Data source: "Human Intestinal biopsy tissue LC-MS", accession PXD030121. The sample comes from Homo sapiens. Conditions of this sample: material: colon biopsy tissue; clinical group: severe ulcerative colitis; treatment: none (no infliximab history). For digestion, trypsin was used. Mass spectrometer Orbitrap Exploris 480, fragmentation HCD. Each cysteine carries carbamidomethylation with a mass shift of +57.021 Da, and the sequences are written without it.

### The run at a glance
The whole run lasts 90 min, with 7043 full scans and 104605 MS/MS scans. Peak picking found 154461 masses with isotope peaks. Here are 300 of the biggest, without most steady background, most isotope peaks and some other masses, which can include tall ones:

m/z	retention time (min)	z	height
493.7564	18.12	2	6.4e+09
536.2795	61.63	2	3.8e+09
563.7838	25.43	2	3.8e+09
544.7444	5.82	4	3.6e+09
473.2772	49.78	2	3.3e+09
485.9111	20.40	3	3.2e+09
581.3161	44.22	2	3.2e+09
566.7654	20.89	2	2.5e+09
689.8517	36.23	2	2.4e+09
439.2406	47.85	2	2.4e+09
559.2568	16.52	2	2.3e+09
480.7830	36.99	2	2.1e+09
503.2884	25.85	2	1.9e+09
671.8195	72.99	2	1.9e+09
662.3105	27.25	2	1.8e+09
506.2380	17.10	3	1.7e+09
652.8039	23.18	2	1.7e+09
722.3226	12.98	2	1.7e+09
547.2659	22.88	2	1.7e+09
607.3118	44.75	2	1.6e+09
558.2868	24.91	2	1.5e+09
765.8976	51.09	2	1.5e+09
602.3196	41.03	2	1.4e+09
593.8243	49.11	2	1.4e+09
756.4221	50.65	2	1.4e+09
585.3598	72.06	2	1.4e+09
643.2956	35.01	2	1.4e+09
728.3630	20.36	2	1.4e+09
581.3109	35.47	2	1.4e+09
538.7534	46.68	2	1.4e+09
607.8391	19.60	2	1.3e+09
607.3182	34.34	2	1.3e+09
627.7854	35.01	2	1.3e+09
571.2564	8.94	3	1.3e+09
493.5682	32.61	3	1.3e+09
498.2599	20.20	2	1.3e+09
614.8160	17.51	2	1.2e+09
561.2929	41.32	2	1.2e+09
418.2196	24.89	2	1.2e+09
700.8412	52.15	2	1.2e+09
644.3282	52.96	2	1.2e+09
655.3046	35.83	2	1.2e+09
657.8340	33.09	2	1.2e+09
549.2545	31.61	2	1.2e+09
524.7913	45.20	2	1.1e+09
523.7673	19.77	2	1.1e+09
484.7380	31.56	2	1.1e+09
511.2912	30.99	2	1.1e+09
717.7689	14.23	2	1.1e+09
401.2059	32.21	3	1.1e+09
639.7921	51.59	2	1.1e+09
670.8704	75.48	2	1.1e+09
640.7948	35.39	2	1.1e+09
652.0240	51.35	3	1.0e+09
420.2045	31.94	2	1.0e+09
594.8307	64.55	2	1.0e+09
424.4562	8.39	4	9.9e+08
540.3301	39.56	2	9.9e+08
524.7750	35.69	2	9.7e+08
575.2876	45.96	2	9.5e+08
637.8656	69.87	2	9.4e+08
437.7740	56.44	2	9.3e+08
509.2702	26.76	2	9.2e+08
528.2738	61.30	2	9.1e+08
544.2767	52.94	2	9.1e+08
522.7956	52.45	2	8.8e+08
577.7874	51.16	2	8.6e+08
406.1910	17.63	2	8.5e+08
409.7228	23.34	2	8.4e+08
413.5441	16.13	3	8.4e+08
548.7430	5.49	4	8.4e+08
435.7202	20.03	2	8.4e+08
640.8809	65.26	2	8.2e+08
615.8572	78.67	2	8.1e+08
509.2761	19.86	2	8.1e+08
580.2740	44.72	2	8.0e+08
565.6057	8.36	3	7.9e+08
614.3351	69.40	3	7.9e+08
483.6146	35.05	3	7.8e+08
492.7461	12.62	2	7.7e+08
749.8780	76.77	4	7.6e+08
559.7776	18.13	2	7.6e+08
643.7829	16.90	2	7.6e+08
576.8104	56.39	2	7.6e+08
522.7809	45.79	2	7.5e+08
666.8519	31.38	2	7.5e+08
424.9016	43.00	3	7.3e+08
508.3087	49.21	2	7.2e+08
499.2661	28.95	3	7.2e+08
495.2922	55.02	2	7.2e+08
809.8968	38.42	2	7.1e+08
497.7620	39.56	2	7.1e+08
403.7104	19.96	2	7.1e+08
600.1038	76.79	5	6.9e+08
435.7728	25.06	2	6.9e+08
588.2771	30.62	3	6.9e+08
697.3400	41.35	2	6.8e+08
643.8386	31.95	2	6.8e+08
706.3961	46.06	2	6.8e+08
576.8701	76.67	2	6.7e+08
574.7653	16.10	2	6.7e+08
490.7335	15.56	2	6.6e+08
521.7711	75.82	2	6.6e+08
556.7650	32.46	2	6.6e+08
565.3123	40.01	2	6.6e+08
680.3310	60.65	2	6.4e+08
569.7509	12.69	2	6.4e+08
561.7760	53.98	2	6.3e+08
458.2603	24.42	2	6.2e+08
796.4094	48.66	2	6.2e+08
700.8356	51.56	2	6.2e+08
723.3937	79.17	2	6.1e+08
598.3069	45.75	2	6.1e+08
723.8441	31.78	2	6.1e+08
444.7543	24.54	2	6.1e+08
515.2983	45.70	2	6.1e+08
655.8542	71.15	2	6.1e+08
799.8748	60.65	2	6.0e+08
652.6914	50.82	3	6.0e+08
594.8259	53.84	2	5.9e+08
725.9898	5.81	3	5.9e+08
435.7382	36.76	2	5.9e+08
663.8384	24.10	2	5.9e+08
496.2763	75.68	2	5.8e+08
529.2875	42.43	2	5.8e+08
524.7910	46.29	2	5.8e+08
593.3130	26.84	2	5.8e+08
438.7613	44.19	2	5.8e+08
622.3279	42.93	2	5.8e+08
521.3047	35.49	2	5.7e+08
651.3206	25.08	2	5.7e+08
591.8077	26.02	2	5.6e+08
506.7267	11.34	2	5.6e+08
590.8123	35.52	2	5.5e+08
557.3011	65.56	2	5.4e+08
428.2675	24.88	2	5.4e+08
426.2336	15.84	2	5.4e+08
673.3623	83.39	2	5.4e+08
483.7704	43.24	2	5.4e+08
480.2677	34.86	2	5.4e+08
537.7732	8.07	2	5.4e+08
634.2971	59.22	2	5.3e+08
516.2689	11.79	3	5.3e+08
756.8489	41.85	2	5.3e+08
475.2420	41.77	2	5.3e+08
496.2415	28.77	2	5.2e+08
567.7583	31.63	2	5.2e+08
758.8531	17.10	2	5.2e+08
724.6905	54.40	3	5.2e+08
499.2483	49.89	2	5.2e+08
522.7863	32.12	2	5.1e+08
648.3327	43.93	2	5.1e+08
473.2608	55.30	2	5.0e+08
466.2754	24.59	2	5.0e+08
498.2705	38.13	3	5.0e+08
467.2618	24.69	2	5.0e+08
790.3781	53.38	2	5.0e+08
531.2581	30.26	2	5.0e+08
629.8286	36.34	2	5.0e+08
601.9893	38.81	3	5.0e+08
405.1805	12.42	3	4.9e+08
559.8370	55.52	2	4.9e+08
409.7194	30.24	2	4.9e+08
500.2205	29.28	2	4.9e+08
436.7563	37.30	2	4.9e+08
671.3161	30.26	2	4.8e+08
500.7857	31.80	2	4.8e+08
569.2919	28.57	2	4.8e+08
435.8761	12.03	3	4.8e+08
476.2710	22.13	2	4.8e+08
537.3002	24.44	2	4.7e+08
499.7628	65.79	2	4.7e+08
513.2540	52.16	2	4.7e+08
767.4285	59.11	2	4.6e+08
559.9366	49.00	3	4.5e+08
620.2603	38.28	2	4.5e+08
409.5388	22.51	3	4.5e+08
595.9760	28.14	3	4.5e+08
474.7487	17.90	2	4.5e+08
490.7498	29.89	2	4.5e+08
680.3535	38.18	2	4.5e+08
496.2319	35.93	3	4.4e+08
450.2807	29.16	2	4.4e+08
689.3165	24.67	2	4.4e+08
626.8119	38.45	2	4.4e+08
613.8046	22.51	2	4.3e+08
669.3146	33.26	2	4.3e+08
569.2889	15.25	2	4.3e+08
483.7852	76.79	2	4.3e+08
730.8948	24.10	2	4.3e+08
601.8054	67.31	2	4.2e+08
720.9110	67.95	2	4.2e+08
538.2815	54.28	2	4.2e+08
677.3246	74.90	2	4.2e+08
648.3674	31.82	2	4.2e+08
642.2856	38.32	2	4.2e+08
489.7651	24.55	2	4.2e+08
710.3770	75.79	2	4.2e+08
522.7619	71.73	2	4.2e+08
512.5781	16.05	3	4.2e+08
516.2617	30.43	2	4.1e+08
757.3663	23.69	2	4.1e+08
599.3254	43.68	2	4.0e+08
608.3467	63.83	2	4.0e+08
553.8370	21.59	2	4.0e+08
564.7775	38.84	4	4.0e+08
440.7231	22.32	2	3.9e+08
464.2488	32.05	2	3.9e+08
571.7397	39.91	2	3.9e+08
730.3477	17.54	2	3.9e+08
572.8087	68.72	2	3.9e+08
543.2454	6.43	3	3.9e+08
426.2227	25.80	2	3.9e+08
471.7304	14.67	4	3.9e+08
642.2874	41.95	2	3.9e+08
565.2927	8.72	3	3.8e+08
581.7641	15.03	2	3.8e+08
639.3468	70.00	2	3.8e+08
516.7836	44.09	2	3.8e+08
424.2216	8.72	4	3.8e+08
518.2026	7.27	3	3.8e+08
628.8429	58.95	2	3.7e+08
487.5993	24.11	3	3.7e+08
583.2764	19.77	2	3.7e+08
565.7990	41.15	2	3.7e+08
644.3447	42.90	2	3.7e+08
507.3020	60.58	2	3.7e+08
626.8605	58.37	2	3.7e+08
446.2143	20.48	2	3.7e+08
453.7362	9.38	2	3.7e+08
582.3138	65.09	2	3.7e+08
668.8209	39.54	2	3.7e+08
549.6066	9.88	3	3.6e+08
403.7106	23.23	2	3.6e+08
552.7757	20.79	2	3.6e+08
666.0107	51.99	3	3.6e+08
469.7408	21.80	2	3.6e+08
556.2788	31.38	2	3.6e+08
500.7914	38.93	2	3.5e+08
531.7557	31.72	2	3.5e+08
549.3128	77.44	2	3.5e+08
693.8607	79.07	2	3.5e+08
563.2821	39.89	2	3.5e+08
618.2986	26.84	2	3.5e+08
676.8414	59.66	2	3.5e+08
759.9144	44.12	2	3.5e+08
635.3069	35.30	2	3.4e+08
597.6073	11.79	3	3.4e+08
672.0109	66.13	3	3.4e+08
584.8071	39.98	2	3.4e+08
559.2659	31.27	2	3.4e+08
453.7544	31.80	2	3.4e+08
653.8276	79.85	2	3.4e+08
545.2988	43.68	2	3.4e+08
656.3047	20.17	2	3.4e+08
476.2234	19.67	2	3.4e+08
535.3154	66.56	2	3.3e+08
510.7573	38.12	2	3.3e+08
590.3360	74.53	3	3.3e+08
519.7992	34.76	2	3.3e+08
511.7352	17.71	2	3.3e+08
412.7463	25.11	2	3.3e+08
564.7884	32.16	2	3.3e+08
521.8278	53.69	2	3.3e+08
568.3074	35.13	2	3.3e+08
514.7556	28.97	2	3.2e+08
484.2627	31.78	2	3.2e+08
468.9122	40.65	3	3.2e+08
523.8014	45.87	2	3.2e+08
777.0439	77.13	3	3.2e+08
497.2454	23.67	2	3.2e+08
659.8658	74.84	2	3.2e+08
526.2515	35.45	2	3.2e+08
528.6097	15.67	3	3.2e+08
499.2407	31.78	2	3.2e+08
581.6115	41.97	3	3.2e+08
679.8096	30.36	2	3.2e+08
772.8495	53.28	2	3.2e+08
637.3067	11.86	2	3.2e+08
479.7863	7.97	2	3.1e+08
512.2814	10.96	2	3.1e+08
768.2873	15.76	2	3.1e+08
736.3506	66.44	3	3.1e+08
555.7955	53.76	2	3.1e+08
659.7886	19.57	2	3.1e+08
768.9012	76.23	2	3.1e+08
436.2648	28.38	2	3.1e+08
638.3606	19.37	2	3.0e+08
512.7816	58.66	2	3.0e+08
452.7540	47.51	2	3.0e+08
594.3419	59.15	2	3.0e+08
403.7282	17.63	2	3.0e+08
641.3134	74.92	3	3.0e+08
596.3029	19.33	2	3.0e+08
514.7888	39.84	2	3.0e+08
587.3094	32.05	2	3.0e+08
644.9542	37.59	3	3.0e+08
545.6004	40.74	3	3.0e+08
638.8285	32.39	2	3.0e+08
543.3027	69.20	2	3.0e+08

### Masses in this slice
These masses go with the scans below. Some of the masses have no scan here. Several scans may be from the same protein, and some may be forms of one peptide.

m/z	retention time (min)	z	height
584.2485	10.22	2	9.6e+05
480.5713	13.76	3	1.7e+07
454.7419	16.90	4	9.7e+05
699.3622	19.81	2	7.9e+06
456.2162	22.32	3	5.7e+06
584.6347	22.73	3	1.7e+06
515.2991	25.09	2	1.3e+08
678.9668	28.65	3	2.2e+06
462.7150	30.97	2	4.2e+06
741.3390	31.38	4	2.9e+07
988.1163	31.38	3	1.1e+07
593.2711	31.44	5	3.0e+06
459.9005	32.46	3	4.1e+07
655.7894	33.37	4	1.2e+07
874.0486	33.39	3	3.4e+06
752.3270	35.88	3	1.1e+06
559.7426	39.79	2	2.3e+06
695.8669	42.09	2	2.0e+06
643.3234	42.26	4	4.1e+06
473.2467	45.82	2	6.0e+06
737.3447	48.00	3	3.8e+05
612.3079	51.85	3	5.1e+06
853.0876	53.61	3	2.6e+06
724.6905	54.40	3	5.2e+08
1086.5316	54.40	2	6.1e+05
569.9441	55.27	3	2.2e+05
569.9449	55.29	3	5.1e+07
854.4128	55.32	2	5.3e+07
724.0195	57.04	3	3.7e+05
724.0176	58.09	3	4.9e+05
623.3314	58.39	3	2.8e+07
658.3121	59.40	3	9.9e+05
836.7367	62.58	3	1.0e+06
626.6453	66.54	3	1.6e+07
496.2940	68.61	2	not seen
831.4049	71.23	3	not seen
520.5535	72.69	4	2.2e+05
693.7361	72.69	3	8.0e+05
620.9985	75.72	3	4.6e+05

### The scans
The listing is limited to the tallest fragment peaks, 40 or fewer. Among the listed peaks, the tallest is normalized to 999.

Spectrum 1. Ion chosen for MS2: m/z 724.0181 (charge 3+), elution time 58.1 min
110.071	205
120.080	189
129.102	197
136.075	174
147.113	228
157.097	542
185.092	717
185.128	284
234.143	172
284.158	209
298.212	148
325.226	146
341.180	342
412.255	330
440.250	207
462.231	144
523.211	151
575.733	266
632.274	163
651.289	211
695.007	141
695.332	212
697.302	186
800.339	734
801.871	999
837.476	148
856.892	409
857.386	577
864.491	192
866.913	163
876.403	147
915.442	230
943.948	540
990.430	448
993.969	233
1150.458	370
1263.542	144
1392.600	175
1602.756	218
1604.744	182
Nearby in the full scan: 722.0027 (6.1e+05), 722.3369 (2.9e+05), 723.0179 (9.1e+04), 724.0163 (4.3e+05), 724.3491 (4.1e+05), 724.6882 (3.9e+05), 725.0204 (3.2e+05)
Suggested sequence: SPVGVQP[Oxidation]ILNE[Dehydrated]HTFCAGMSK
Confidence: 0.35
Protein: Haptoglobin (HP, P00738), if the peptide is right
Fragment matches:
110.07,H immonium
120.08,F immonium
129.10,y1-18
147.11,y1
157.10,a2
185.09,b2
234.14,y2
284.16,b3
341.18,b4
412.26,a5
440.25,b5
632.27,y11^2
695.01,y19^3
800.34,y7
801.87,y14^2
856.89,y15-18^2
857.39,y15-17^2
915.44,y16^2
943.95,y17^2
1263.54,y11
1602.76,y14

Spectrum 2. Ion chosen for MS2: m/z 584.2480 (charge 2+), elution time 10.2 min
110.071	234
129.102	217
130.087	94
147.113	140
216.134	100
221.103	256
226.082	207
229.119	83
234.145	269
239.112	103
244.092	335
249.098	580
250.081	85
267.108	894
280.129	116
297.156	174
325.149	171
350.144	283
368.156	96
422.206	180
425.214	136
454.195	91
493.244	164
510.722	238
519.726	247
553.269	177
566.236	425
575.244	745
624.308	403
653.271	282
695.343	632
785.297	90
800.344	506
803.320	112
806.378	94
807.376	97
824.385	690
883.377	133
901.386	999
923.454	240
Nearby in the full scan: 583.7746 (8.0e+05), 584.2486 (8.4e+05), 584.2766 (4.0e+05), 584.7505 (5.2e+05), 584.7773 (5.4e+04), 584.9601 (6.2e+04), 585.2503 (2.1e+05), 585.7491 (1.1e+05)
Suggested sequence: EHTFCAGMSK
Confidence: 0.99
Protein: Haptoglobin (HP, P00738)
Fragment matches:
110.07,H immonium
129.10,y1-18
130.09,y1-17
147.11,y1
216.13,y2-18
234.15,y2
239.11,a2
249.10,b2-18
267.11,b2
350.14,b3-18
368.16,b3
422.21,y4
493.24,y5
510.72,y9-18^2
519.73,y9^2
575.24,parent-18^2
653.27,y6
785.30,b7-18
800.34,y7
803.32,b7
883.38,y8-18
901.39,y8

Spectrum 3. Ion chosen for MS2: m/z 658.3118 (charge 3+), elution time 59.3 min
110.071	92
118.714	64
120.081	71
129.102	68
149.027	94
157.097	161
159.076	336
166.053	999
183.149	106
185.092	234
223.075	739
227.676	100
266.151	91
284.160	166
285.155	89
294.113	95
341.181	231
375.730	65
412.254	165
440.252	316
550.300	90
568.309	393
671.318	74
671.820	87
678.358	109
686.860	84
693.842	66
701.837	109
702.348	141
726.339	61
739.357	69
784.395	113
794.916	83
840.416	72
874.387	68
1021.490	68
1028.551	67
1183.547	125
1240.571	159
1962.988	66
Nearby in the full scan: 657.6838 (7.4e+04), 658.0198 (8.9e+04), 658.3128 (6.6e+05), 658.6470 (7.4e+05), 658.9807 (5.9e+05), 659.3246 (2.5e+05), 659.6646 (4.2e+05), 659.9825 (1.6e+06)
Suggested sequence: SPVGVQPILNEHTFCAGM[Oxidation]
Confidence: 0.99
Protein: Haptoglobin (HP, P00738)
Fragment matches:
110.07,H immonium
120.08,F immonium
157.10,a2
159.08,y2-64
166.05,y1
185.09,b2
223.08,y2
266.15,b3-18
284.16,b3
285.16,internal-GVQ
294.11,y3
341.18,b4
412.25,a5
440.25,b5
550.30,b6-18
568.31,b6
678.36,b13-17^2
686.86,b13^2
840.42,b15^2

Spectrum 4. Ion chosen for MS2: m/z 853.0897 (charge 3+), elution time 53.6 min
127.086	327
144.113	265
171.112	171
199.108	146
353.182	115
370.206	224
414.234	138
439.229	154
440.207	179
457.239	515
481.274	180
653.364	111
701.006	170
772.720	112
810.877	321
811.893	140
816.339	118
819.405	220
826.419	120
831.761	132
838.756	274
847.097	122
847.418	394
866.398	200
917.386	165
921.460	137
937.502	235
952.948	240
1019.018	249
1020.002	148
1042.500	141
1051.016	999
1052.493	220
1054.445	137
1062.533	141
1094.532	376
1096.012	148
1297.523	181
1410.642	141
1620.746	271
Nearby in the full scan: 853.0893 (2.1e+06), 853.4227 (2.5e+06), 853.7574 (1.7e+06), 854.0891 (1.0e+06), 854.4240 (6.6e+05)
Suggested sequence: TPK[Carbamyl]SPVGVQPILNEHTFCAGM[Oxidation]SK
Confidence: 0.35
Alternative assignments: [Carbamyl]-TPKSPVGVQPILNEHTFCAGM[Oxidation]SK - 0.05
Protein: Haptoglobin (HP, P00738), if the peptide is right
Fragment matches (top candidate):
171.11,a2
199.11,b2
353.18,b3-17
370.21,b3
439.23,b4-18
440.21,b4-17
457.24,b4
481.27,internal-PVGVQ
653.36,b6
810.88,y14^2
816.34,y7
819.41,y22^3
831.76,parent-64^3
847.10,parent-18^3
847.42,parent-17^3
866.40,y15-17^2
917.39,y8
937.50,b9
952.95,y17^2
1019.02,y19-64^2
1042.50,y19-17^2
1051.02,y19^2
1054.45,y9
1062.53,y20-64^2
1094.53,y20^2
1297.52,y11
1620.75,y14

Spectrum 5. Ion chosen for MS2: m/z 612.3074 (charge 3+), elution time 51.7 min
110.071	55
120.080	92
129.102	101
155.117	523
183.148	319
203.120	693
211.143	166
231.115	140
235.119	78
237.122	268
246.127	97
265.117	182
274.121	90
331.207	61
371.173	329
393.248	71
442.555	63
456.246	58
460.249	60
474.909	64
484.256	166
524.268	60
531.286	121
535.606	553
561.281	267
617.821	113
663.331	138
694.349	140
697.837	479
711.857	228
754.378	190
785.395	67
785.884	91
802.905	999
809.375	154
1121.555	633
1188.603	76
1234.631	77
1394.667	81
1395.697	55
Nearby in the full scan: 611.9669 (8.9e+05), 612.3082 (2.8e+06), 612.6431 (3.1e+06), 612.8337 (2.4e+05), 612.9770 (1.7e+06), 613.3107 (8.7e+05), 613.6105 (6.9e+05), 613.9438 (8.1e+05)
Suggested sequence: VMPICLPSKDYAEVGR
Confidence: 0.99
Protein: Haptoglobin (HP, P00738)
Fragment matches:
183.15,internal-PI-28
203.12,a2
211.14,internal-PI
231.12,b2
246.13,internal-IC-28
274.12,internal-IC
331.21,y3
371.17,internal-PIC
460.25,y4
484.26,internal-PICL
531.29,y5
535.61,y14^3
561.28,y10^2
617.82,y11^2
694.35,y6
697.84,y12^2
754.38,y13^2
802.91,y14^2
809.38,y7
1121.56,y10
1234.63,y11
1394.67,y12

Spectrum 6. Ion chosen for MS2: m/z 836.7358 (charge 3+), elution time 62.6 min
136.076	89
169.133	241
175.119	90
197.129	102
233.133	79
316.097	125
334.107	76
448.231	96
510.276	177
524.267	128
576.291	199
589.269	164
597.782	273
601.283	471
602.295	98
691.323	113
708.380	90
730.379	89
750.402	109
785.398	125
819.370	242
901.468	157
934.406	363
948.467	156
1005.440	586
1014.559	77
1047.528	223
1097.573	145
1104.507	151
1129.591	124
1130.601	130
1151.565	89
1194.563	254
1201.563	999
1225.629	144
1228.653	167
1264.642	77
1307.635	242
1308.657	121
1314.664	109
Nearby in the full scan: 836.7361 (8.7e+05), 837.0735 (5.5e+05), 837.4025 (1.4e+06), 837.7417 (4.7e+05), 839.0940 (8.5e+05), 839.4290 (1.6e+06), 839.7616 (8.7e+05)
Suggested sequence: FTDHLK[Carbamyl]YVM[Oxidation]LPVADQDQCIR
Confidence: 0.90
Protein: Haptoglobin (HP, P00738)
Fragment matches:
136.08,Y immonium
169.13,internal-PV-28
175.12,y1
197.13,internal-PV
448.23,y3
524.27,b8^2
576.29,y4
589.27,b9-17^2
597.78,b9^2
601.28,y10^2
691.32,y5
785.40,b6
819.37,y6
934.41,y7
948.47,b7
1005.44,y8
1047.53,b8
1104.51,y9
1194.56,b9
1201.56,y10
1307.64,b10
1314.66,y11

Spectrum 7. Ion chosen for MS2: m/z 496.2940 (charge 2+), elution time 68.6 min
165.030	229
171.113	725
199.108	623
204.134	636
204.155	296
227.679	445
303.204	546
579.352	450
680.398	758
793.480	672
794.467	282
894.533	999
Suggested sequence: PTLTLYVGK
Confidence: 0.99
Protein: Haptoglobin (HP, P00738) (or a close relative)
Fragment matches:
171.11,a2
199.11,b2
204.13,y2
303.20,y3
579.35,y5
680.40,y6
793.48,y7
894.53,y8

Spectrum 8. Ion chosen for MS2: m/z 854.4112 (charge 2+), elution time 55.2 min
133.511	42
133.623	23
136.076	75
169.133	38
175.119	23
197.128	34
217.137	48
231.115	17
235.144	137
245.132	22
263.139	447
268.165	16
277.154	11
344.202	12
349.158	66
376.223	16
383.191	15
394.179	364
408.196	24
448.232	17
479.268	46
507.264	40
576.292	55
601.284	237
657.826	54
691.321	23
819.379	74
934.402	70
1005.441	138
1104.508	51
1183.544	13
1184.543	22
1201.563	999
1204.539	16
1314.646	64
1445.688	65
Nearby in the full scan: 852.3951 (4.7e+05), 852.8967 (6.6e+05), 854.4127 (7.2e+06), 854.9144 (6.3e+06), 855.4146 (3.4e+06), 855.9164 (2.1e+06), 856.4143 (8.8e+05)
Compared with scan 6, this peptide measures about 800.38 Da lighter. The peaks in common include scan 6's y5, y6, y7, y8, y9, y10, y10^2 and y11. Moved by the same mass: scan 6's b9 to 394.18 (b3 here), b10 to 507.26 (b4 here).
Suggested sequence: YVMLPVADQDQCIR
Confidence: 0.99
Protein: Haptoglobin (HP, P00738)
Fragment matches:
136.08,Y immonium
169.13,internal-PV-28
175.12,y1
197.13,internal-PV
217.14,internal-ML-28
231.12,internal-VM
235.14,a2
245.13,internal-ML
263.14,b2
268.17,internal-PVA
344.20,internal-VML
383.19,internal-PVAD
394.18,b3
448.23,y3
479.27,a4
507.26,b4
576.29,y4
601.28,y10^2
657.83,y11^2
691.32,y5
819.38,y6
934.40,y7
1005.44,y8
1104.51,y9
1183.54,y10-18
1184.54,y10-17
1201.56,y10
1314.65,y11
1445.69,y12

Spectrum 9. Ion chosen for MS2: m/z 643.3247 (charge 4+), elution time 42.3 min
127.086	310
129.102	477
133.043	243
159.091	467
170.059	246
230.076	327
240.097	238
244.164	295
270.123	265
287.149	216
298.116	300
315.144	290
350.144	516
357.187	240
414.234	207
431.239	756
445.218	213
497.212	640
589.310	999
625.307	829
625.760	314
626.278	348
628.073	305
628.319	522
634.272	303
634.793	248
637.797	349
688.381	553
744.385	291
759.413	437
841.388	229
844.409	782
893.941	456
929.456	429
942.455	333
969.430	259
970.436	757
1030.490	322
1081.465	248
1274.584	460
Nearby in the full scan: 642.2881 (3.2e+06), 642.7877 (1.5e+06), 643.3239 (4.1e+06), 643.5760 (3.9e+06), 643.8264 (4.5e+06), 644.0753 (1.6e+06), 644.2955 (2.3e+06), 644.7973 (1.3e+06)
Suggested sequence: QWINK[Carbamyl]AVGDKLPECEAVCGKPK
Confidence: 0.40
Protein: Haptoglobin (HP, P00738) (or a close relative), if the peptide is right
Fragment matches:
129.10,y1-18
133.04,C(cam) immonium
159.09,W immonium
244.16,y2
287.15,a2
298.12,b2-17
315.14,b2
357.19,b5^2
414.23,internal-GDKL
445.22,internal-VCGK
589.31,y5
637.80,y11^2
688.38,y6
759.41,y7
844.41,y15^2
893.94,y16^2
929.46,y17^2
1030.49,y9-18
1274.58,y11

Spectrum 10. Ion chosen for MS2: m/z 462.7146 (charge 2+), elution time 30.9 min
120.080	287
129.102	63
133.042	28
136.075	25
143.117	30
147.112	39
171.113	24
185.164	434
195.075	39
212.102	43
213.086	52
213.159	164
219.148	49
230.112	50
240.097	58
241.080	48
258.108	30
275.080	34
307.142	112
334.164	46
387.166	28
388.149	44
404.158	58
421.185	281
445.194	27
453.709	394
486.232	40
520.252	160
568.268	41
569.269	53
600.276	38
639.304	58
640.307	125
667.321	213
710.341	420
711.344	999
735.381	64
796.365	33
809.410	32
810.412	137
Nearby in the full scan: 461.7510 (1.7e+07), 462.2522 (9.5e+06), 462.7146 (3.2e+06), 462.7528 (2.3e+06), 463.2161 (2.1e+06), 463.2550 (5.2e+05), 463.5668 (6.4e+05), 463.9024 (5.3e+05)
Suggested sequence: QEFVNCK
Confidence: 0.99
Protein: Glutaredoxin-1 (GLRX, P35754)
Fragment matches:
120.08,F immonium
129.10,y1-18
133.04,C(cam) immonium
147.11,y1
230.11,a2
240.10,b2-18
241.08,b2-17
258.11,b2
275.08,internal-NC
307.14,y2
334.16,y5^2
387.17,b3-18
388.15,b3-17
404.16,y3-17
421.19,y3
453.71,parent-18^2
486.23,b4-18
520.25,y4
600.28,b5-18
667.32,y5
796.37,y6

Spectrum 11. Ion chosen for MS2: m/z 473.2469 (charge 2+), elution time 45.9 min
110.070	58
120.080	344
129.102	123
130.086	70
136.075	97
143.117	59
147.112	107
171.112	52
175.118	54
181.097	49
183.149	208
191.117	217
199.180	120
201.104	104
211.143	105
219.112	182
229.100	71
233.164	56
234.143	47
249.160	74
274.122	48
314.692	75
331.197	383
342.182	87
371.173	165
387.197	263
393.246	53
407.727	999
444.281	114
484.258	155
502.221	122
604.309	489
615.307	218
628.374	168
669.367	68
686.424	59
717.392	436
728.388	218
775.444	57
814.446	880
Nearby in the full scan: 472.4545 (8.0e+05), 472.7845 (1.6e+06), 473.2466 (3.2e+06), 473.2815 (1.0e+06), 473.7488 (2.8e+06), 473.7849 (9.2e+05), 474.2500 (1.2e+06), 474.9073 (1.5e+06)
Suggested sequence: MPICLPSK
Confidence: 0.99
Protein: Haptoglobin (HP, P00738) (or a close relative)
Fragment matches:
129.10,y1-18
130.09,y1-17
147.11,y1
183.15,internal-PI-28
201.10,a2
211.14,internal-PI
229.10,b2
234.14,y2
274.12,internal-IC
331.20,y3
342.18,b3
371.17,internal-PIC
407.73,y7^2
444.28,y4
484.26,internal-PICL
604.31,y5
717.39,y6
814.45,y7

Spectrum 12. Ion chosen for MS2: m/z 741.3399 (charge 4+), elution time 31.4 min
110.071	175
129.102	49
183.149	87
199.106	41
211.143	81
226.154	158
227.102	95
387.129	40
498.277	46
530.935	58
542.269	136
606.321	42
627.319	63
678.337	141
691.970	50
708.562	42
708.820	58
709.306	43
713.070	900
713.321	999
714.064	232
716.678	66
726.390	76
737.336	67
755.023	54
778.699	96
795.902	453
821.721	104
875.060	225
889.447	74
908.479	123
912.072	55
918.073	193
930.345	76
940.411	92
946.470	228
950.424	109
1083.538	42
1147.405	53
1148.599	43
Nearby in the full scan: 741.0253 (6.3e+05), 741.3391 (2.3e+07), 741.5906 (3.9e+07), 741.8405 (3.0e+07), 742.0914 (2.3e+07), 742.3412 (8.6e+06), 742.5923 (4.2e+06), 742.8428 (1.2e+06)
Suggested sequence: LPECEADDGCPKPPEIAHGYVEHSVR
Confidence: 0.99
Protein: Haptoglobin (HP, P00738)
Fragment matches:
110.07,H immonium
183.15,a2
199.11,internal-PE-28
211.14,b2
226.15,internal-PK
227.10,internal-PE
387.13,internal-PEC
498.28,y4
530.94,y14^3
542.27,y9^2
627.32,y5
678.34,y18^3
691.97,b19^3
713.07,y25^4
713.32,y25^4 13C
716.68,y19^3
726.39,y6
755.02,y20^3
778.70,y21^3
795.90,y14^2
821.72,y22^3
875.06,y23^3
889.45,y7
908.48,y16^2
918.07,y24^3
930.35,b8
940.41,b17^2
946.47,y8
950.42,y25^3
1083.54,y9
1147.41,b10

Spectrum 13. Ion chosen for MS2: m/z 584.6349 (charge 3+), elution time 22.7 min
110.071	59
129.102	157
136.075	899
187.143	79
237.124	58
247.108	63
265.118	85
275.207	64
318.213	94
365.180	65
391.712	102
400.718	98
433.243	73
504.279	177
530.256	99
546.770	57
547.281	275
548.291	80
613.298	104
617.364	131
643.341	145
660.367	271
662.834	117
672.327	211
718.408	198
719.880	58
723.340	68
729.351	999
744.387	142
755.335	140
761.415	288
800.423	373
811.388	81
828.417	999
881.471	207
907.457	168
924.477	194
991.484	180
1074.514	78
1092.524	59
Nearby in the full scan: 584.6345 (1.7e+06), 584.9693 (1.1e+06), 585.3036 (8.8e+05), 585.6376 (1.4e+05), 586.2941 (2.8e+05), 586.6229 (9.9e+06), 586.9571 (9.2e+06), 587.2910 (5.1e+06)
Suggested sequence: LRTEGDGVYTLNDK[Carbamyl]K
Confidence: 0.90
Protein: Haptoglobin (HP, P00738) (or a close relative)
Fragment matches:
129.10,y1-18
136.08,Y immonium
237.12,internal-YT-28
247.11,internal-YT-18
265.12,internal-YT
318.21,y2
365.18,b7^2
433.24,y3
530.26,y4-17
546.77,b10^2
547.28,y4
643.34,y5-17
660.37,y5
672.33,b6
729.35,b7
744.39,y6-17
761.42,y6
800.42,a8
811.39,b8-17
828.42,b8
907.46,y7-17
924.48,y7
991.48,b9
1074.51,b10-18
1092.52,b10

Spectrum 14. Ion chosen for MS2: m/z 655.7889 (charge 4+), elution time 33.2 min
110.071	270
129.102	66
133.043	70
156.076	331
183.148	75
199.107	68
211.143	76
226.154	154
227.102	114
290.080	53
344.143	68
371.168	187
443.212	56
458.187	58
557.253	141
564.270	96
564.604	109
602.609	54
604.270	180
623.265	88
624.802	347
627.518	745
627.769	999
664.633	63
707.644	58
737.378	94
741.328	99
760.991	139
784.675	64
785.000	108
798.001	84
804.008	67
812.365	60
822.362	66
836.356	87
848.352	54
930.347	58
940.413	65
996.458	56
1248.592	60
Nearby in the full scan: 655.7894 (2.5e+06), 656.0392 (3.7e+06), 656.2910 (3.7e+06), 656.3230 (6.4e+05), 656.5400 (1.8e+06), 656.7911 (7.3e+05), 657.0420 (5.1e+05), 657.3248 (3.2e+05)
Compared with scan 12, the neutral mass is about 342.20 Da lighter. Recurring here: that scan's b2, b8 and b17^2. Moved by the same mass, divided by the ion's charge: scan 12's y4 to 156.08 (y1 here), y8 to 604.27 (y5 here), y9 to 741.33 (y6 here), y9^2 to 371.17 (y6^2 here), y14^2 to 624.80 (y11^2 here).
Suggested sequence: LPECEADDGCPKPPEIAHGYVEH
Confidence: 0.99
Protein: Haptoglobin (HP, P00738)
Fragment matches:
110.07,H immonium
133.04,C(cam) immonium
156.08,y1
183.15,a2
199.11,internal-PE-28
211.14,b2
226.15,internal-PK
227.10,internal-PE
290.08,internal-EC
371.17,y6^2
564.27,y15^3
564.60,y15^3 13C
602.61,y16^3
604.27,y5
624.80,y11^2
627.52,y22^4
627.77,y22^4 13C
664.63,y18^3
707.64,y19^3
737.38,y13^2
741.33,y6
760.99,y20^3
804.01,y21^3
812.37,y7
822.36,b22^3
836.36,y22^3
848.35,b15^2
930.35,b8
940.41,b17^2
1248.59,y11

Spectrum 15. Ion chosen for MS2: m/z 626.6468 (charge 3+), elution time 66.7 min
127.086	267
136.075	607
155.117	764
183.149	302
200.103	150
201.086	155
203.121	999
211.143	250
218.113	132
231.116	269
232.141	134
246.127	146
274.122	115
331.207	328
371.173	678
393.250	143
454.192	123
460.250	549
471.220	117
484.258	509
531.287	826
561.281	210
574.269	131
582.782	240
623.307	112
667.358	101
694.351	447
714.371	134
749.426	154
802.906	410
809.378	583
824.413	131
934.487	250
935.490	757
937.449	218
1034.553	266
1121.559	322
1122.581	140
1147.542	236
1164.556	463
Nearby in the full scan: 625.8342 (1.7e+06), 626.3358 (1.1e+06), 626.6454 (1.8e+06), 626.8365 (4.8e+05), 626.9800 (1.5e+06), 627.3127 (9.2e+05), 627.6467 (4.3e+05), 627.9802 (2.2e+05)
Against scan 5, this peptide measures about 43.02 Da heavier. Recurring here: scan 5's b2, y3, y4, y5, y6 and y7. Shifted by that mass, divided by the ion's charge: that scan's y10 to 1164.56, y10^2 to 582.78, y14^2 to 824.41.
Suggested sequence: VMPICLPSK[Carbamyl]DYAEVGR
Confidence: 0.80
Alternative assignments: [Carbamyl]-VMPICLPSKDYAEVGR - 0.10
Protein: Haptoglobin (HP, P00738)
Fragment matches (top candidate):
136.08,Y immonium
183.15,internal-PI-28
201.09,internal-AE
203.12,a2
211.14,internal-PI
231.12,b2
232.14,y2
246.13,internal-IC-28
274.12,internal-IC
331.21,y3
371.17,internal-PIC
460.25,y4
471.22,internal-PSK[Carbamyl]D
484.26,internal-PICL
531.29,y5
574.27,y10-17^2
582.78,y10^2
694.35,y6
714.37,b6
809.38,y7
824.41,y14^2
1147.54,y10-17
1164.56,y10

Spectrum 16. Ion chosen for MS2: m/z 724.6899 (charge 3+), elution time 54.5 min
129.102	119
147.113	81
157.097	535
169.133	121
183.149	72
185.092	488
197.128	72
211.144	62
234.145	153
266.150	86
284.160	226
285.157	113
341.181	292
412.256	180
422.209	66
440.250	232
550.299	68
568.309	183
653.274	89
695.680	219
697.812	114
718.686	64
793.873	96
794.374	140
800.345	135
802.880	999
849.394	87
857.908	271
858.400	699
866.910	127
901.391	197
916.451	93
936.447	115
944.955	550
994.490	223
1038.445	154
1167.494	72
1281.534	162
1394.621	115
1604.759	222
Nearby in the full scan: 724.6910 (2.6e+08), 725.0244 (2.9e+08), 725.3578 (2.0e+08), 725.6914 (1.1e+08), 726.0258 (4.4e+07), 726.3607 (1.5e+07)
Compared with scan 2, the neutral mass is about 1004.57 Da heavier. Recurring here: that scan's y1, y2, y4, y6, y7 and y8.
Suggested sequence: SPVGVQPILNEHTFCAGMSK
Confidence: 0.99
Protein: Haptoglobin (HP, P00738)
Fragment matches:
129.10,y1-18
147.11,y1
157.10,a2
169.13,internal-PV-28
183.15,internal-PI-28
185.09,b2
197.13,internal-PV
211.14,internal-PI
234.15,y2
266.15,b3-18
284.16,b3
285.16,internal-GVQ
341.18,b4
412.26,a5
422.21,y4
440.25,b5
550.30,b6-18
568.31,b6
653.27,y6
695.68,y19^3
697.81,y12^2
718.69,parent-18^3
793.87,y14-18^2
794.37,y14-17^2
800.35,y7
802.88,y14^2
857.91,y15-18^2
858.40,y15-17^2
866.91,y15^2
901.39,y8
916.45,y16^2
936.45,y17-17^2
944.96,y17^2
994.49,y18^2
1038.45,y9
1167.49,y10
1281.53,y11
1394.62,y12
1604.76,y14

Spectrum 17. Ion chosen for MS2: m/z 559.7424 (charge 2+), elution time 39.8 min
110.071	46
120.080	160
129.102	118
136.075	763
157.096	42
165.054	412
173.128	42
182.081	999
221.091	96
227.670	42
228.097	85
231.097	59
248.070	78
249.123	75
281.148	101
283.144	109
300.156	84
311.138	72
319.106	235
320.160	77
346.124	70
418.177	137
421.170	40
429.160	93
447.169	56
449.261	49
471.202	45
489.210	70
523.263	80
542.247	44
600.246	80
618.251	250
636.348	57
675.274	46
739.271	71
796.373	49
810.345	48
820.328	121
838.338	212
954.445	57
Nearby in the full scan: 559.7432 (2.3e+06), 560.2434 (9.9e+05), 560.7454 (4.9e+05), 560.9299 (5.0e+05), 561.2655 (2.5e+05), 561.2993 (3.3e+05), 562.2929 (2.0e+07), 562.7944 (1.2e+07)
Suggested sequence: SCAVAEYGVY
Confidence: 0.99
Protein: Haptoglobin (HP, P00738) (or a close relative)
Fragment matches:
129.10,internal-GV-28
136.08,Y immonium
157.10,internal-GV
182.08,y1
221.09,internal-YG
248.07,b2
281.15,y2
300.16,internal-VAE
319.11,b3
320.16,y3-18
418.18,b4
421.17,internal-AEYG
471.20,b5-18
489.21,b5
600.25,b6-18
618.25,b6
810.35,a8
820.33,b8-18
838.34,b8

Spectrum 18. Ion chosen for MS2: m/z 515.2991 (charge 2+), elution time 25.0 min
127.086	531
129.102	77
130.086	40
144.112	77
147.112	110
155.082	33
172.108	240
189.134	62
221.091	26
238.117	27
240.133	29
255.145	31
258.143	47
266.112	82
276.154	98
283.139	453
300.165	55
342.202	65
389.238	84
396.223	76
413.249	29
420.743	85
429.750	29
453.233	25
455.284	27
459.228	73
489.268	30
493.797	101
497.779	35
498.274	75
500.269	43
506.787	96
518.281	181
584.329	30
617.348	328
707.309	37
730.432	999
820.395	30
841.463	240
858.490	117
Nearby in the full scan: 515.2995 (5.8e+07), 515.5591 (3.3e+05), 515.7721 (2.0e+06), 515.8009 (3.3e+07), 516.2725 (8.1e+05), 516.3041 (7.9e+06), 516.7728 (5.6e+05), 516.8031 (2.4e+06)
Suggested sequence: K[Carbamyl]QLVEIEK
Confidence: 0.70
Alternative assignments: [Carbamyl]-KQLVEIEK - 0.20
Protein: Haptoglobin (HP, P00738) (or a close relative)
Fragment matches (top candidate):
129.10,y1-18
130.09,y1-17
144.11,a1
147.11,y1
258.14,y2-18
276.15,y2
283.14,b2-17
300.17,b2
342.20,internal-LVE
389.24,y3
396.22,b3-17
413.25,b3
420.74,y7-18^2
429.75,y7^2
455.28,internal-LVEI
500.27,y4-18
506.79,parent-17^2
518.28,y4
617.35,y5
730.43,y6
841.46,y7-17
858.49,y7

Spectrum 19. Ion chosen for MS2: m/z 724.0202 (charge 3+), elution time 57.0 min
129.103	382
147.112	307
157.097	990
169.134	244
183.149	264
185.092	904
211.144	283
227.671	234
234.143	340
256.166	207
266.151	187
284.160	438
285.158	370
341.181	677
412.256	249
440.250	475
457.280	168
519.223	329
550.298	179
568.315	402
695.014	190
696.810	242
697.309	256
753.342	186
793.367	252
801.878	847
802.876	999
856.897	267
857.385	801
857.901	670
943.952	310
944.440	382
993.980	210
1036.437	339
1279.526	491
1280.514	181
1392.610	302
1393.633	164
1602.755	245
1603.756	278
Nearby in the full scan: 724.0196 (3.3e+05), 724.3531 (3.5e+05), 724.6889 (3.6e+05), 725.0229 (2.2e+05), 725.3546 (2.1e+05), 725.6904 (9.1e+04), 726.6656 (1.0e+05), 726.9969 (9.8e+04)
Compared with scan 16, the neutral mass is about 2.01 Da lighter. Recurring here: that scan's b2, b3, b4, b5, b6, y1 and y2. Shifted by that mass, divided by the ion's charge: scan 16's y9 to 1036.44, y11 to 1279.53, y12 to 1392.61, y12^2 to 696.81, y14 to 1602.76.
Suggested sequence: SPVGVQPILNEHT[Dehydrated]FCAGM[Oxidation]SK
Confidence: 0.70
Alternative assignments: SPVGVQPILNE[Dehydrated]HTFCAGM[Oxidation]SK - 0.05; SPVGVQPILNEHTFCAGM[Oxidation]S[Dehydrated]K - 0.05
Protein: Haptoglobin (HP, P00738), if the peptide is right
Fragment matches (top candidate):
129.10,y1-18
147.11,y1
157.10,a2
183.15,internal-PI-28
185.09,b2
211.14,internal-PI
234.14,y2
256.17,a3
266.15,b3-18
284.16,b3
285.16,internal-GVQ
341.18,b4
412.26,a5
440.25,b5
550.30,b6-18
568.32,b6
695.01,y19^3
696.81,y12^2
697.31,y12^2 13C
753.34,y13^2
793.37,y14-17^2
801.88,y14^2
856.90,y15-18^2
857.39,y15-17^2
943.95,y17^2
1036.44,y9
1279.53,y11
1392.61,y12
1602.76,y14
1603.76,y14 13C

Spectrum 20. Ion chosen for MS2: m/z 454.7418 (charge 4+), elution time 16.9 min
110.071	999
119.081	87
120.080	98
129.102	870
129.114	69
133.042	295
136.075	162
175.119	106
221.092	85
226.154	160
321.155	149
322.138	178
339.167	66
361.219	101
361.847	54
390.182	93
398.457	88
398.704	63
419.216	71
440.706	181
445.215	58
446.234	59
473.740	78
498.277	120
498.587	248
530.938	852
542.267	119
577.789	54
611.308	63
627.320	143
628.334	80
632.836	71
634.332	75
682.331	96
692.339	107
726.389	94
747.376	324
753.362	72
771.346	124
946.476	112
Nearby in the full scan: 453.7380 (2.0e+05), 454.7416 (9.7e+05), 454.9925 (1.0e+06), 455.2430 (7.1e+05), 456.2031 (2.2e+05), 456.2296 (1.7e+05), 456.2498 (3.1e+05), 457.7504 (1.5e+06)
Compared with scan 12, the neutral mass is about 1146.39 Da lighter. Recurring here: that scan's y4, y5, y6, y8, y9^2 and y14^3.
Suggested sequence: PKPPEIAHGYVEHSVR
Confidence: 0.99
Protein: Haptoglobin (HP, P00738)
Fragment matches:
110.07,H immonium
129.11,R immonium
136.08,Y immonium
175.12,y1
221.09,internal-GY
226.15,b2
361.22,y3
361.85,y9^3
398.46,y14^4
398.70,y14^4 13C
473.74,y8^2
498.28,y4
498.59,y13^3
530.94,y14^3
542.27,y9^2
577.79,y10^2
627.32,y5
634.33,y11^2
726.39,y6
747.38,y13^2
946.48,y8

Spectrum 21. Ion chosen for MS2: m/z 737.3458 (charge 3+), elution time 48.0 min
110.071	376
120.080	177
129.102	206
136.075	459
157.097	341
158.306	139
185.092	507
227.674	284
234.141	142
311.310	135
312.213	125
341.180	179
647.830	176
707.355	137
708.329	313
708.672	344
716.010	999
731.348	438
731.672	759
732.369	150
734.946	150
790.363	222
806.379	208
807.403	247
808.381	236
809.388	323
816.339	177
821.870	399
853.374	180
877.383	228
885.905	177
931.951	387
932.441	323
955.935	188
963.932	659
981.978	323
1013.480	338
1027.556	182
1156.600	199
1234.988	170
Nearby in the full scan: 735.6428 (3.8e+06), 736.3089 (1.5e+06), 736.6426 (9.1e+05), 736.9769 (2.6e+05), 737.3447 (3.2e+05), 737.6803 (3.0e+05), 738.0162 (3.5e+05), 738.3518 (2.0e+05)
Suggested sequence: SPVGVQPILNEHTFCAGM[Oxidation]SK + a sodium ion in place of a proton (+21.982 Da) (site open)
Confidence: 0.40
Protein: Haptoglobin (HP, P00738), if the peptide is right
Fragment matches:
110.07,H immonium
120.08,F immonium
129.10,y1-18
157.10,a2
185.09,b2
234.14,y2
341.18,b4
731.35,parent-18^3
731.67,parent-17^3
816.34,y7
821.87,y14^2
877.38,y15-17^2
885.91,y15^2
931.95,y17-64^2
963.93,y17^2
1013.48,y18^2
1156.60,b11

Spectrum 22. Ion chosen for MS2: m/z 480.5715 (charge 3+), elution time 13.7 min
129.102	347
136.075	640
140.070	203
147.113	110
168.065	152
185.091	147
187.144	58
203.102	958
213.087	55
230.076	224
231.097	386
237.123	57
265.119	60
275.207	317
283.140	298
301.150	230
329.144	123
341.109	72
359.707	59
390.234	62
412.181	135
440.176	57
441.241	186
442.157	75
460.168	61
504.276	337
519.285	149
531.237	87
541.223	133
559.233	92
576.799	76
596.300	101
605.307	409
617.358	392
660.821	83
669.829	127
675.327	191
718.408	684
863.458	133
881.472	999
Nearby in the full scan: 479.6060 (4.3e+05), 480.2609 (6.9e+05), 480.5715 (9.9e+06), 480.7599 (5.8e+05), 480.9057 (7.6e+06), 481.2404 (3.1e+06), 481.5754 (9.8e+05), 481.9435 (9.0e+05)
Suggested sequence: TEGDGVYTLNDKK
Confidence: 0.99
Protein: Haptoglobin (HP, P00738) (or a close relative)
Fragment matches:
129.10,y1-18
136.08,Y immonium
147.11,y1
203.10,a2
213.09,b2-18
230.08,internal-ND
231.10,b2
237.12,internal-YT-28
265.12,internal-YT
275.21,y2
329.14,internal-GDGV
359.71,y6^2
390.23,y3
441.24,y7^2
442.16,b5-18
460.17,b5
504.28,y4
519.29,y9^2
531.24,a6
541.22,b6-18
559.23,b6
576.80,y10^2
596.30,y11-18^2
605.31,y11^2
617.36,y5
660.82,y12-18^2
669.83,y12^2
718.41,y6
863.46,y7-18
881.47,y7

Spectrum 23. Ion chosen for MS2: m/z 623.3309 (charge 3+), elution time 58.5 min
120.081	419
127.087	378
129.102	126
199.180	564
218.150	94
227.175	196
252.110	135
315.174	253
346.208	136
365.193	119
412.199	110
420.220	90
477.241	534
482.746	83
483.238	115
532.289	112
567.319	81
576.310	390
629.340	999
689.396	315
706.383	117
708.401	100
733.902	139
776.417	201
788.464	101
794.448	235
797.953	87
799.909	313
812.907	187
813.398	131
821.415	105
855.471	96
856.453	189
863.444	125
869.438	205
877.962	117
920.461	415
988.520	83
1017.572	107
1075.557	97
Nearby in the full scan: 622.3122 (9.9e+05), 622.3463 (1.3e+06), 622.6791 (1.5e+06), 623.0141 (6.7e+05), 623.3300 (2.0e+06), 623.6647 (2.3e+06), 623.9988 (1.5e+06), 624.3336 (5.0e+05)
Suggested sequence: ILGGHLDAK[Carbamyl]GSFPWQAK
Confidence: 0.90
Protein: Haptoglobin (HP, P00738) (or a close relative)
Fragment matches:
120.08,F immonium
129.10,y1-18
199.18,a2
218.15,y2
227.18,b2
252.11,internal-GGH
315.17,y5^2
346.21,y3
365.19,internal-LGGH
412.20,internal-PWQ
483.24,internal-PWQA
532.29,y4
629.34,y5
706.38,b7
776.42,y6
812.91,y15-17^2
821.42,y15^2
863.44,y7
869.44,y16-17^2
877.96,y16^2
920.46,y8
988.52,b10-17
1075.56,b11-17

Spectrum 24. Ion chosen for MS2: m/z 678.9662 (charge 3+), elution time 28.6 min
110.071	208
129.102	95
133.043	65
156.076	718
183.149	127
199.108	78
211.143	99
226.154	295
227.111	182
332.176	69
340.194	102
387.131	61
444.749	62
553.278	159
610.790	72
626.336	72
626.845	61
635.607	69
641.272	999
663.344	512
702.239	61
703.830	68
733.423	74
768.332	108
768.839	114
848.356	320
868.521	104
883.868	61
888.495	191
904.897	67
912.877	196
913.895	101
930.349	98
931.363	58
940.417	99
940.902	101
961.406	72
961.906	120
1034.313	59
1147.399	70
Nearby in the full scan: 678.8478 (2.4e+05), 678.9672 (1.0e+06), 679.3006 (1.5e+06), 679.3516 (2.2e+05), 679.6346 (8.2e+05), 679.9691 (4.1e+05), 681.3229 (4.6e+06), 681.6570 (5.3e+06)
Compared with scan 14, the neutral mass is about 585.25 Da lighter. Shared peaks include scan 14's b2, b8, b15^2, b17^2 and y1. Shifted by that mass, divided by the ion's charge: scan 14's y7 to 227.11 (y2 here), y11 to 663.34 (y6 here), y11^2 to 332.18 (y6^2 here), y13^2 to 444.75 (y8^2 here), y22^3 to 641.27 (y17^3 here).
Suggested sequence: LPECEADDGCPKPPEIAH
Confidence: 0.99
Protein: Haptoglobin (HP, P00738)
Fragment matches:
110.07,H immonium
133.04,C(cam) immonium
156.08,y1
183.15,a2
211.14,b2
226.15,internal-PK
227.11,y2
332.18,y6^2
340.19,y3
387.13,internal-PEC
444.75,y8^2
553.28,y10^2
610.79,y11^2
641.27,y17^3
663.34,y6
702.24,internal-PECEAD
703.83,y13^2
768.33,y14^2
768.84,y14^2 13C
848.36,b15^2
888.50,y8
904.90,b16^2
912.88,y16^2
930.35,b8
940.42,b17^2
961.41,y17^2
961.91,y17^2 13C
1147.40,b10

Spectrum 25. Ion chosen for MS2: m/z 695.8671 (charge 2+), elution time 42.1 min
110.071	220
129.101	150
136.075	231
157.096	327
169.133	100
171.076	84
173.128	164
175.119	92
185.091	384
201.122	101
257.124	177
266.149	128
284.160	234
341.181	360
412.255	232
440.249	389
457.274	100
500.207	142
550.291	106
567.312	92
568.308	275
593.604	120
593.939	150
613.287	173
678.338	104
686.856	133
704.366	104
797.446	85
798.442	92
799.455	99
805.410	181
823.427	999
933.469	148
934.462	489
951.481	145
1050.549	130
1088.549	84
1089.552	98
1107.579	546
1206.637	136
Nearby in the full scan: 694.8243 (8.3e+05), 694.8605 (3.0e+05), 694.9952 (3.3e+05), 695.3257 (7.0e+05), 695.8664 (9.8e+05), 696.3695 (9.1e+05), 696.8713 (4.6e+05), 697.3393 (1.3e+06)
Compared with scan 16, this peptide measures about 781.33 Da lighter. Shared peaks include scan 16's b2, b3, b4, b5 and b6. Moved by the same mass: scan 16's y9 to 257.12 (y2 here), y11 to 500.21 (y4 here), y12 to 613.29 (y5 here), y14 to 823.43 (y7 here).
Suggested sequence: SPVGVQPILNEHT
Confidence: 0.99
Protein: Haptoglobin (HP, P00738) (or a close relative)
Fragment matches:
110.07,H immonium
157.10,a2
185.09,b2
257.12,y2
266.15,b3-18
284.16,b3
341.18,b4
412.26,a5
440.25,b5
500.21,y4
550.29,b6-18
567.31,internal-PILNE
568.31,b6
613.29,y5
686.86,parent-18^2
704.37,internal-PILNEH
805.41,y7-18
823.43,y7
933.47,y8-18
934.46,y8-17
951.48,y8
1050.55,y9
1089.55,y10-18
1107.58,y10
1206.64,y11

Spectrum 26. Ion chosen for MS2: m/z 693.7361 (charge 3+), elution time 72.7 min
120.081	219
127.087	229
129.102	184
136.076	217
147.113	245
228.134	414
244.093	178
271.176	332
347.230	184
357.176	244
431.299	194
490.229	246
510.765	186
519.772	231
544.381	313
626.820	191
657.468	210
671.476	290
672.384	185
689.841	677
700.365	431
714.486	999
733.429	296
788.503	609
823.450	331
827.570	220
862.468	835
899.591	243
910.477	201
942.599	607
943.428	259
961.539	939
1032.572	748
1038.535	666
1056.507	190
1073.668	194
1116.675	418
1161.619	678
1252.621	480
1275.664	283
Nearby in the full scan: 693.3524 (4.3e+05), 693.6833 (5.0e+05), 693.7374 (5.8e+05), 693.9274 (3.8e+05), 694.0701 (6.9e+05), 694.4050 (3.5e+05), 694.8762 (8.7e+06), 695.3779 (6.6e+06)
Suggested sequence: VVLHPNYSQVDIGLIK[Carbamyl]LK
Confidence: 0.90
Protein: Haptoglobin (HP, P00738)
Fragment matches:
129.10,y1-18
136.08,Y immonium
147.11,y1
431.30,y3
510.77,b9-18^2
519.77,b9^2
544.38,y4
626.82,b11^2
657.47,y5
714.49,y6
823.45,b7
827.57,y7
910.48,b8
942.60,y8
1038.54,b9
1252.62,b11

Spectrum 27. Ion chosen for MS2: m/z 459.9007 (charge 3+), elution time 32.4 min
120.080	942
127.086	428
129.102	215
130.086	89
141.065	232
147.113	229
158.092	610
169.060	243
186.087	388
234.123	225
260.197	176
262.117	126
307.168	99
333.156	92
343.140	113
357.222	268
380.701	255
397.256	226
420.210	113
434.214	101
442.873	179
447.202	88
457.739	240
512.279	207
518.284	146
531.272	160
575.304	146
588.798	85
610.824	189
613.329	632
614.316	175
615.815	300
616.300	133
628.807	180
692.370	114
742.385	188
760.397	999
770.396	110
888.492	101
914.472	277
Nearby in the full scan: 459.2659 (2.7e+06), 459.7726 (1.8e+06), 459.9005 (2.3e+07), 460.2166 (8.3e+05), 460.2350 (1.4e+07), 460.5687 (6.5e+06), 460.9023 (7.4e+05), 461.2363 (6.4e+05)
Suggested sequence: unidentified

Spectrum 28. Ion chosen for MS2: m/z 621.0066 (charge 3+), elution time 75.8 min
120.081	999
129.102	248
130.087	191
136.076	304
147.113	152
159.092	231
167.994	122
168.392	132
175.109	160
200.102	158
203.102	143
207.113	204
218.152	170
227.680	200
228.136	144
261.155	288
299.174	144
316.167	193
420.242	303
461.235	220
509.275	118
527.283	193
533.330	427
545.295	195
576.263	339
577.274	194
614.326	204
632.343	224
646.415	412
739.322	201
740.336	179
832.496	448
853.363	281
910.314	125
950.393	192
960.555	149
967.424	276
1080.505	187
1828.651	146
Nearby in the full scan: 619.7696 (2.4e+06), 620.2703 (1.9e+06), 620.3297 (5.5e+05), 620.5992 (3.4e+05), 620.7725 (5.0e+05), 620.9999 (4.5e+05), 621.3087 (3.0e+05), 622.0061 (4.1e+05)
Suggested sequence: TTGATLINEQWLLTTAK
Confidence: 0.99
Protein: Haptoglobin (HP, P00738) (or a close relative)
Fragment matches:
129.10,y1-18
130.09,y1-17
147.11,y1
159.09,W immonium
175.11,a2
203.10,b2
218.15,y2
420.24,y4
527.28,b6-18
533.33,y5
545.30,b6
646.42,y6
832.50,y7
960.56,y8

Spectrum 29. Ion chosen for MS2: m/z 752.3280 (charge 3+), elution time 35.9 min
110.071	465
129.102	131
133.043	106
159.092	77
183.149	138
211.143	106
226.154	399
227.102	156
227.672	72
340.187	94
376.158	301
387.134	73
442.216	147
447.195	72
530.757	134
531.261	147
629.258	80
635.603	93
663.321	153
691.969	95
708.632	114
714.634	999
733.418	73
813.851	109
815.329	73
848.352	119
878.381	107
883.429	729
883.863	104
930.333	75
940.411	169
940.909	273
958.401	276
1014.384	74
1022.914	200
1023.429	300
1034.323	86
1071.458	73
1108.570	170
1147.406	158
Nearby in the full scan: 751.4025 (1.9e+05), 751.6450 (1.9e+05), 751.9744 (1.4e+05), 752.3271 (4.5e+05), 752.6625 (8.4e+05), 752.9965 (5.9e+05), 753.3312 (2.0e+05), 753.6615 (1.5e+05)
Relative to scan 24, this peptide measures about 220.09 Da heavier. Shared peaks include that scan's b2, b8, b10, b15^2 and b17^2. Shifted by that mass, divided by the ion's charge: that scan's y1 to 376.16 (y3 here), y2 to 447.20 (y4 here), y6 to 883.43 (y8 here), y6^2 to 442.22 (y8^2 here), y8 to 1108.57 (y10 here).
Suggested sequence: LPECEADDGCPKPPEIAHGY
Confidence: 0.99
Protein: Haptoglobin (HP, P00738)
Fragment matches:
110.07,H immonium
133.04,C(cam) immonium
183.15,a2
211.14,b2
226.15,internal-PK
227.10,internal-PE
340.19,b3
376.16,y3
387.13,internal-PEC
442.22,y8^2
447.20,y4
629.26,b5
663.32,y12^2
714.63,y19^3
813.85,y15^2
815.33,b7
848.35,b15^2
878.38,y16^2
883.43,y8
930.33,b8
940.41,b17^2
940.91,b17^2 13C
958.40,y17^2
1022.91,y18^2
1071.46,y19^2
1108.57,y10
1147.41,b10

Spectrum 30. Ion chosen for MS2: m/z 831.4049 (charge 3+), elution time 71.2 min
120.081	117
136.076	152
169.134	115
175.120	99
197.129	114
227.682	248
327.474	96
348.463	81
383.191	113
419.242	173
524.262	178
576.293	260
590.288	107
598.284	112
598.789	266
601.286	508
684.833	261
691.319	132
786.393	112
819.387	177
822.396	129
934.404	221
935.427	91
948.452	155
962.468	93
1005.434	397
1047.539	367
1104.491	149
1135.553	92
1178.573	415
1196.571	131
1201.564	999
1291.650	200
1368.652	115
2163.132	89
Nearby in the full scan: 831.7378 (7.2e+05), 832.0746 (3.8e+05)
Relative to scan 6, this peptide measures about 15.99 Da lighter. Recurring here: that scan's y4, y5, y6, y7, y8, y9, y10 and y10^2. Shifted by that mass: scan 6's b9 to 1178.57, b10 to 1291.65.
Suggested sequence: FTDHLK[Carbamyl]YVMLPVADQDQCIR
Confidence: 0.85
Protein: Haptoglobin (HP, P00738)
Fragment matches:
120.08,F immonium
136.08,Y immonium
169.13,internal-PV-28
175.12,y1
197.13,internal-PV
383.19,internal-PVAD
524.26,b8^2
576.29,y4
601.29,y10^2
691.32,y5
819.39,y6
934.40,y7
948.45,b7
1005.43,y8
1047.54,b8
1104.49,y9
1178.57,b9
1201.56,y10
1291.65,b10

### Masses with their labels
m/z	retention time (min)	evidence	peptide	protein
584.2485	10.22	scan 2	EHTFCAGMSK	HP
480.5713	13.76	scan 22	TEGDGVYTLNDKK	HP (or a close relative)
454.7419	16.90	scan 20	PKPPEIAHGYVEHSVR	HP
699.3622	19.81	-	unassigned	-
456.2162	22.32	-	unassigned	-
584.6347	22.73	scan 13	LRTEGDGVYTLNDK[Carbamyl]K	HP (or a close relative)
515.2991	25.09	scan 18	K[Carbamyl]QLVEIEK (site uncertain)	HP (or a close relative)
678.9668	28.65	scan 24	LPECEADDGCPKPPEIAH	HP
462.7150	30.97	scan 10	QEFVNCK	GLRX
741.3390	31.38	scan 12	LPECEADDGCPKPPEIAHGYVEHSVR	HP
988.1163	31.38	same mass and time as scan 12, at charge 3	LPECEADDGCPKPPEIAHGYVEHSVR	HP
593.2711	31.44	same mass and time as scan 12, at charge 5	LPECEADDGCPKPPEIAHGYVEHSVR	HP
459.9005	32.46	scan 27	unassigned	-
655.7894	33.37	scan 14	LPECEADDGCPKPPEIAHGYVEH	HP
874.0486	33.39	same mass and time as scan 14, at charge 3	LPECEADDGCPKPPEIAHGYVEH	HP
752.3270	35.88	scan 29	LPECEADDGCPKPPEIAHGY	HP
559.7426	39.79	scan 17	SCAVAEYGVY	HP (or a close relative)
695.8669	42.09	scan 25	SPVGVQPILNEHT	HP (or a close relative)
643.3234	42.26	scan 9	QWINK[Carbamyl]AVGDKLPECEAVCGKPK (only a guess)	HP (or a close relative), if the peptide is right
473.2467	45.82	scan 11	MPICLPSK	HP (or a close relative)
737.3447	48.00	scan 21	SPVGVQPILNEHTFCAGM[Oxidation]SK, carrying a sodium ion in place of a proton (+21.982 Da) at an undetermined site (only a guess)	HP, if the peptide is right
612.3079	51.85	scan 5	VMPICLPSKDYAEVGR	HP
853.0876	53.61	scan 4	TPK[Carbamyl]SPVGVQPILNEHTFCAGM[Oxidation]SK (only a guess)	HP, if the peptide is right
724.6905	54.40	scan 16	SPVGVQPILNEHTFCAGMSK	HP
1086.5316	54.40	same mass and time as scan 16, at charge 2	SPVGVQPILNEHTFCAGMSK	HP
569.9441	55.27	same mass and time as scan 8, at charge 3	YVMLPVADQDQCIR	HP
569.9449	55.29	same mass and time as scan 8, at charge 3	YVMLPVADQDQCIR	HP
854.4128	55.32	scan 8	YVMLPVADQDQCIR	HP
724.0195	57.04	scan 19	SPVGVQPILNEHT[Dehydrated]FCAGM[Oxidation]SK (uncertain)	HP, if the peptide is right
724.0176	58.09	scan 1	SPVGVQP[Oxidation]ILNE[Dehydrated]HTFCAGMSK (only a guess)	HP, if the peptide is right
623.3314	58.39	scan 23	ILGGHLDAK[Carbamyl]GSFPWQAK	HP (or a close relative)
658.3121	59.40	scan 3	SPVGVQPILNEHTFCAGM[Oxidation]	HP
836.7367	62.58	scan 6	FTDHLK[Carbamyl]YVM[Oxidation]LPVADQDQCIR	HP
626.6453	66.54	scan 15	VMPICLPSK[Carbamyl]DYAEVGR (site uncertain)	HP
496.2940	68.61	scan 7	PTLTLYVGK	HP (or a close relative)
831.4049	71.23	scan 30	FTDHLK[Carbamyl]YVMLPVADQDQCIR	HP
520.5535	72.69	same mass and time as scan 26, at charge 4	VVLHPNYSQVDIGLIK[Carbamyl]LK	HP
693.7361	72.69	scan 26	VVLHPNYSQVDIGLIK[Carbamyl]LK	HP
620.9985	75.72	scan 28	TTGATLINEQWLLTTAK	HP (or a close relative)

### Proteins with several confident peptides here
- Scans 2, 3, 5, 6, 7, 8, 11, 12, 13, 14, 15, 16, 17, 18, 20, 22, 23, 24, 25, 26, 28, 29 and 30: 21 peptides of Haptoglobin (HP, P00738). These scans cover residues 34-49, 58-72, 83-108, 162-178, 186-202, 219-253, 262-277, 292-311, 326-345 and 380-389 of its 406 residues. 9 of the peptides could also come from a close relative. Scans 1, 4, 9, 19 and 21 may belong here too.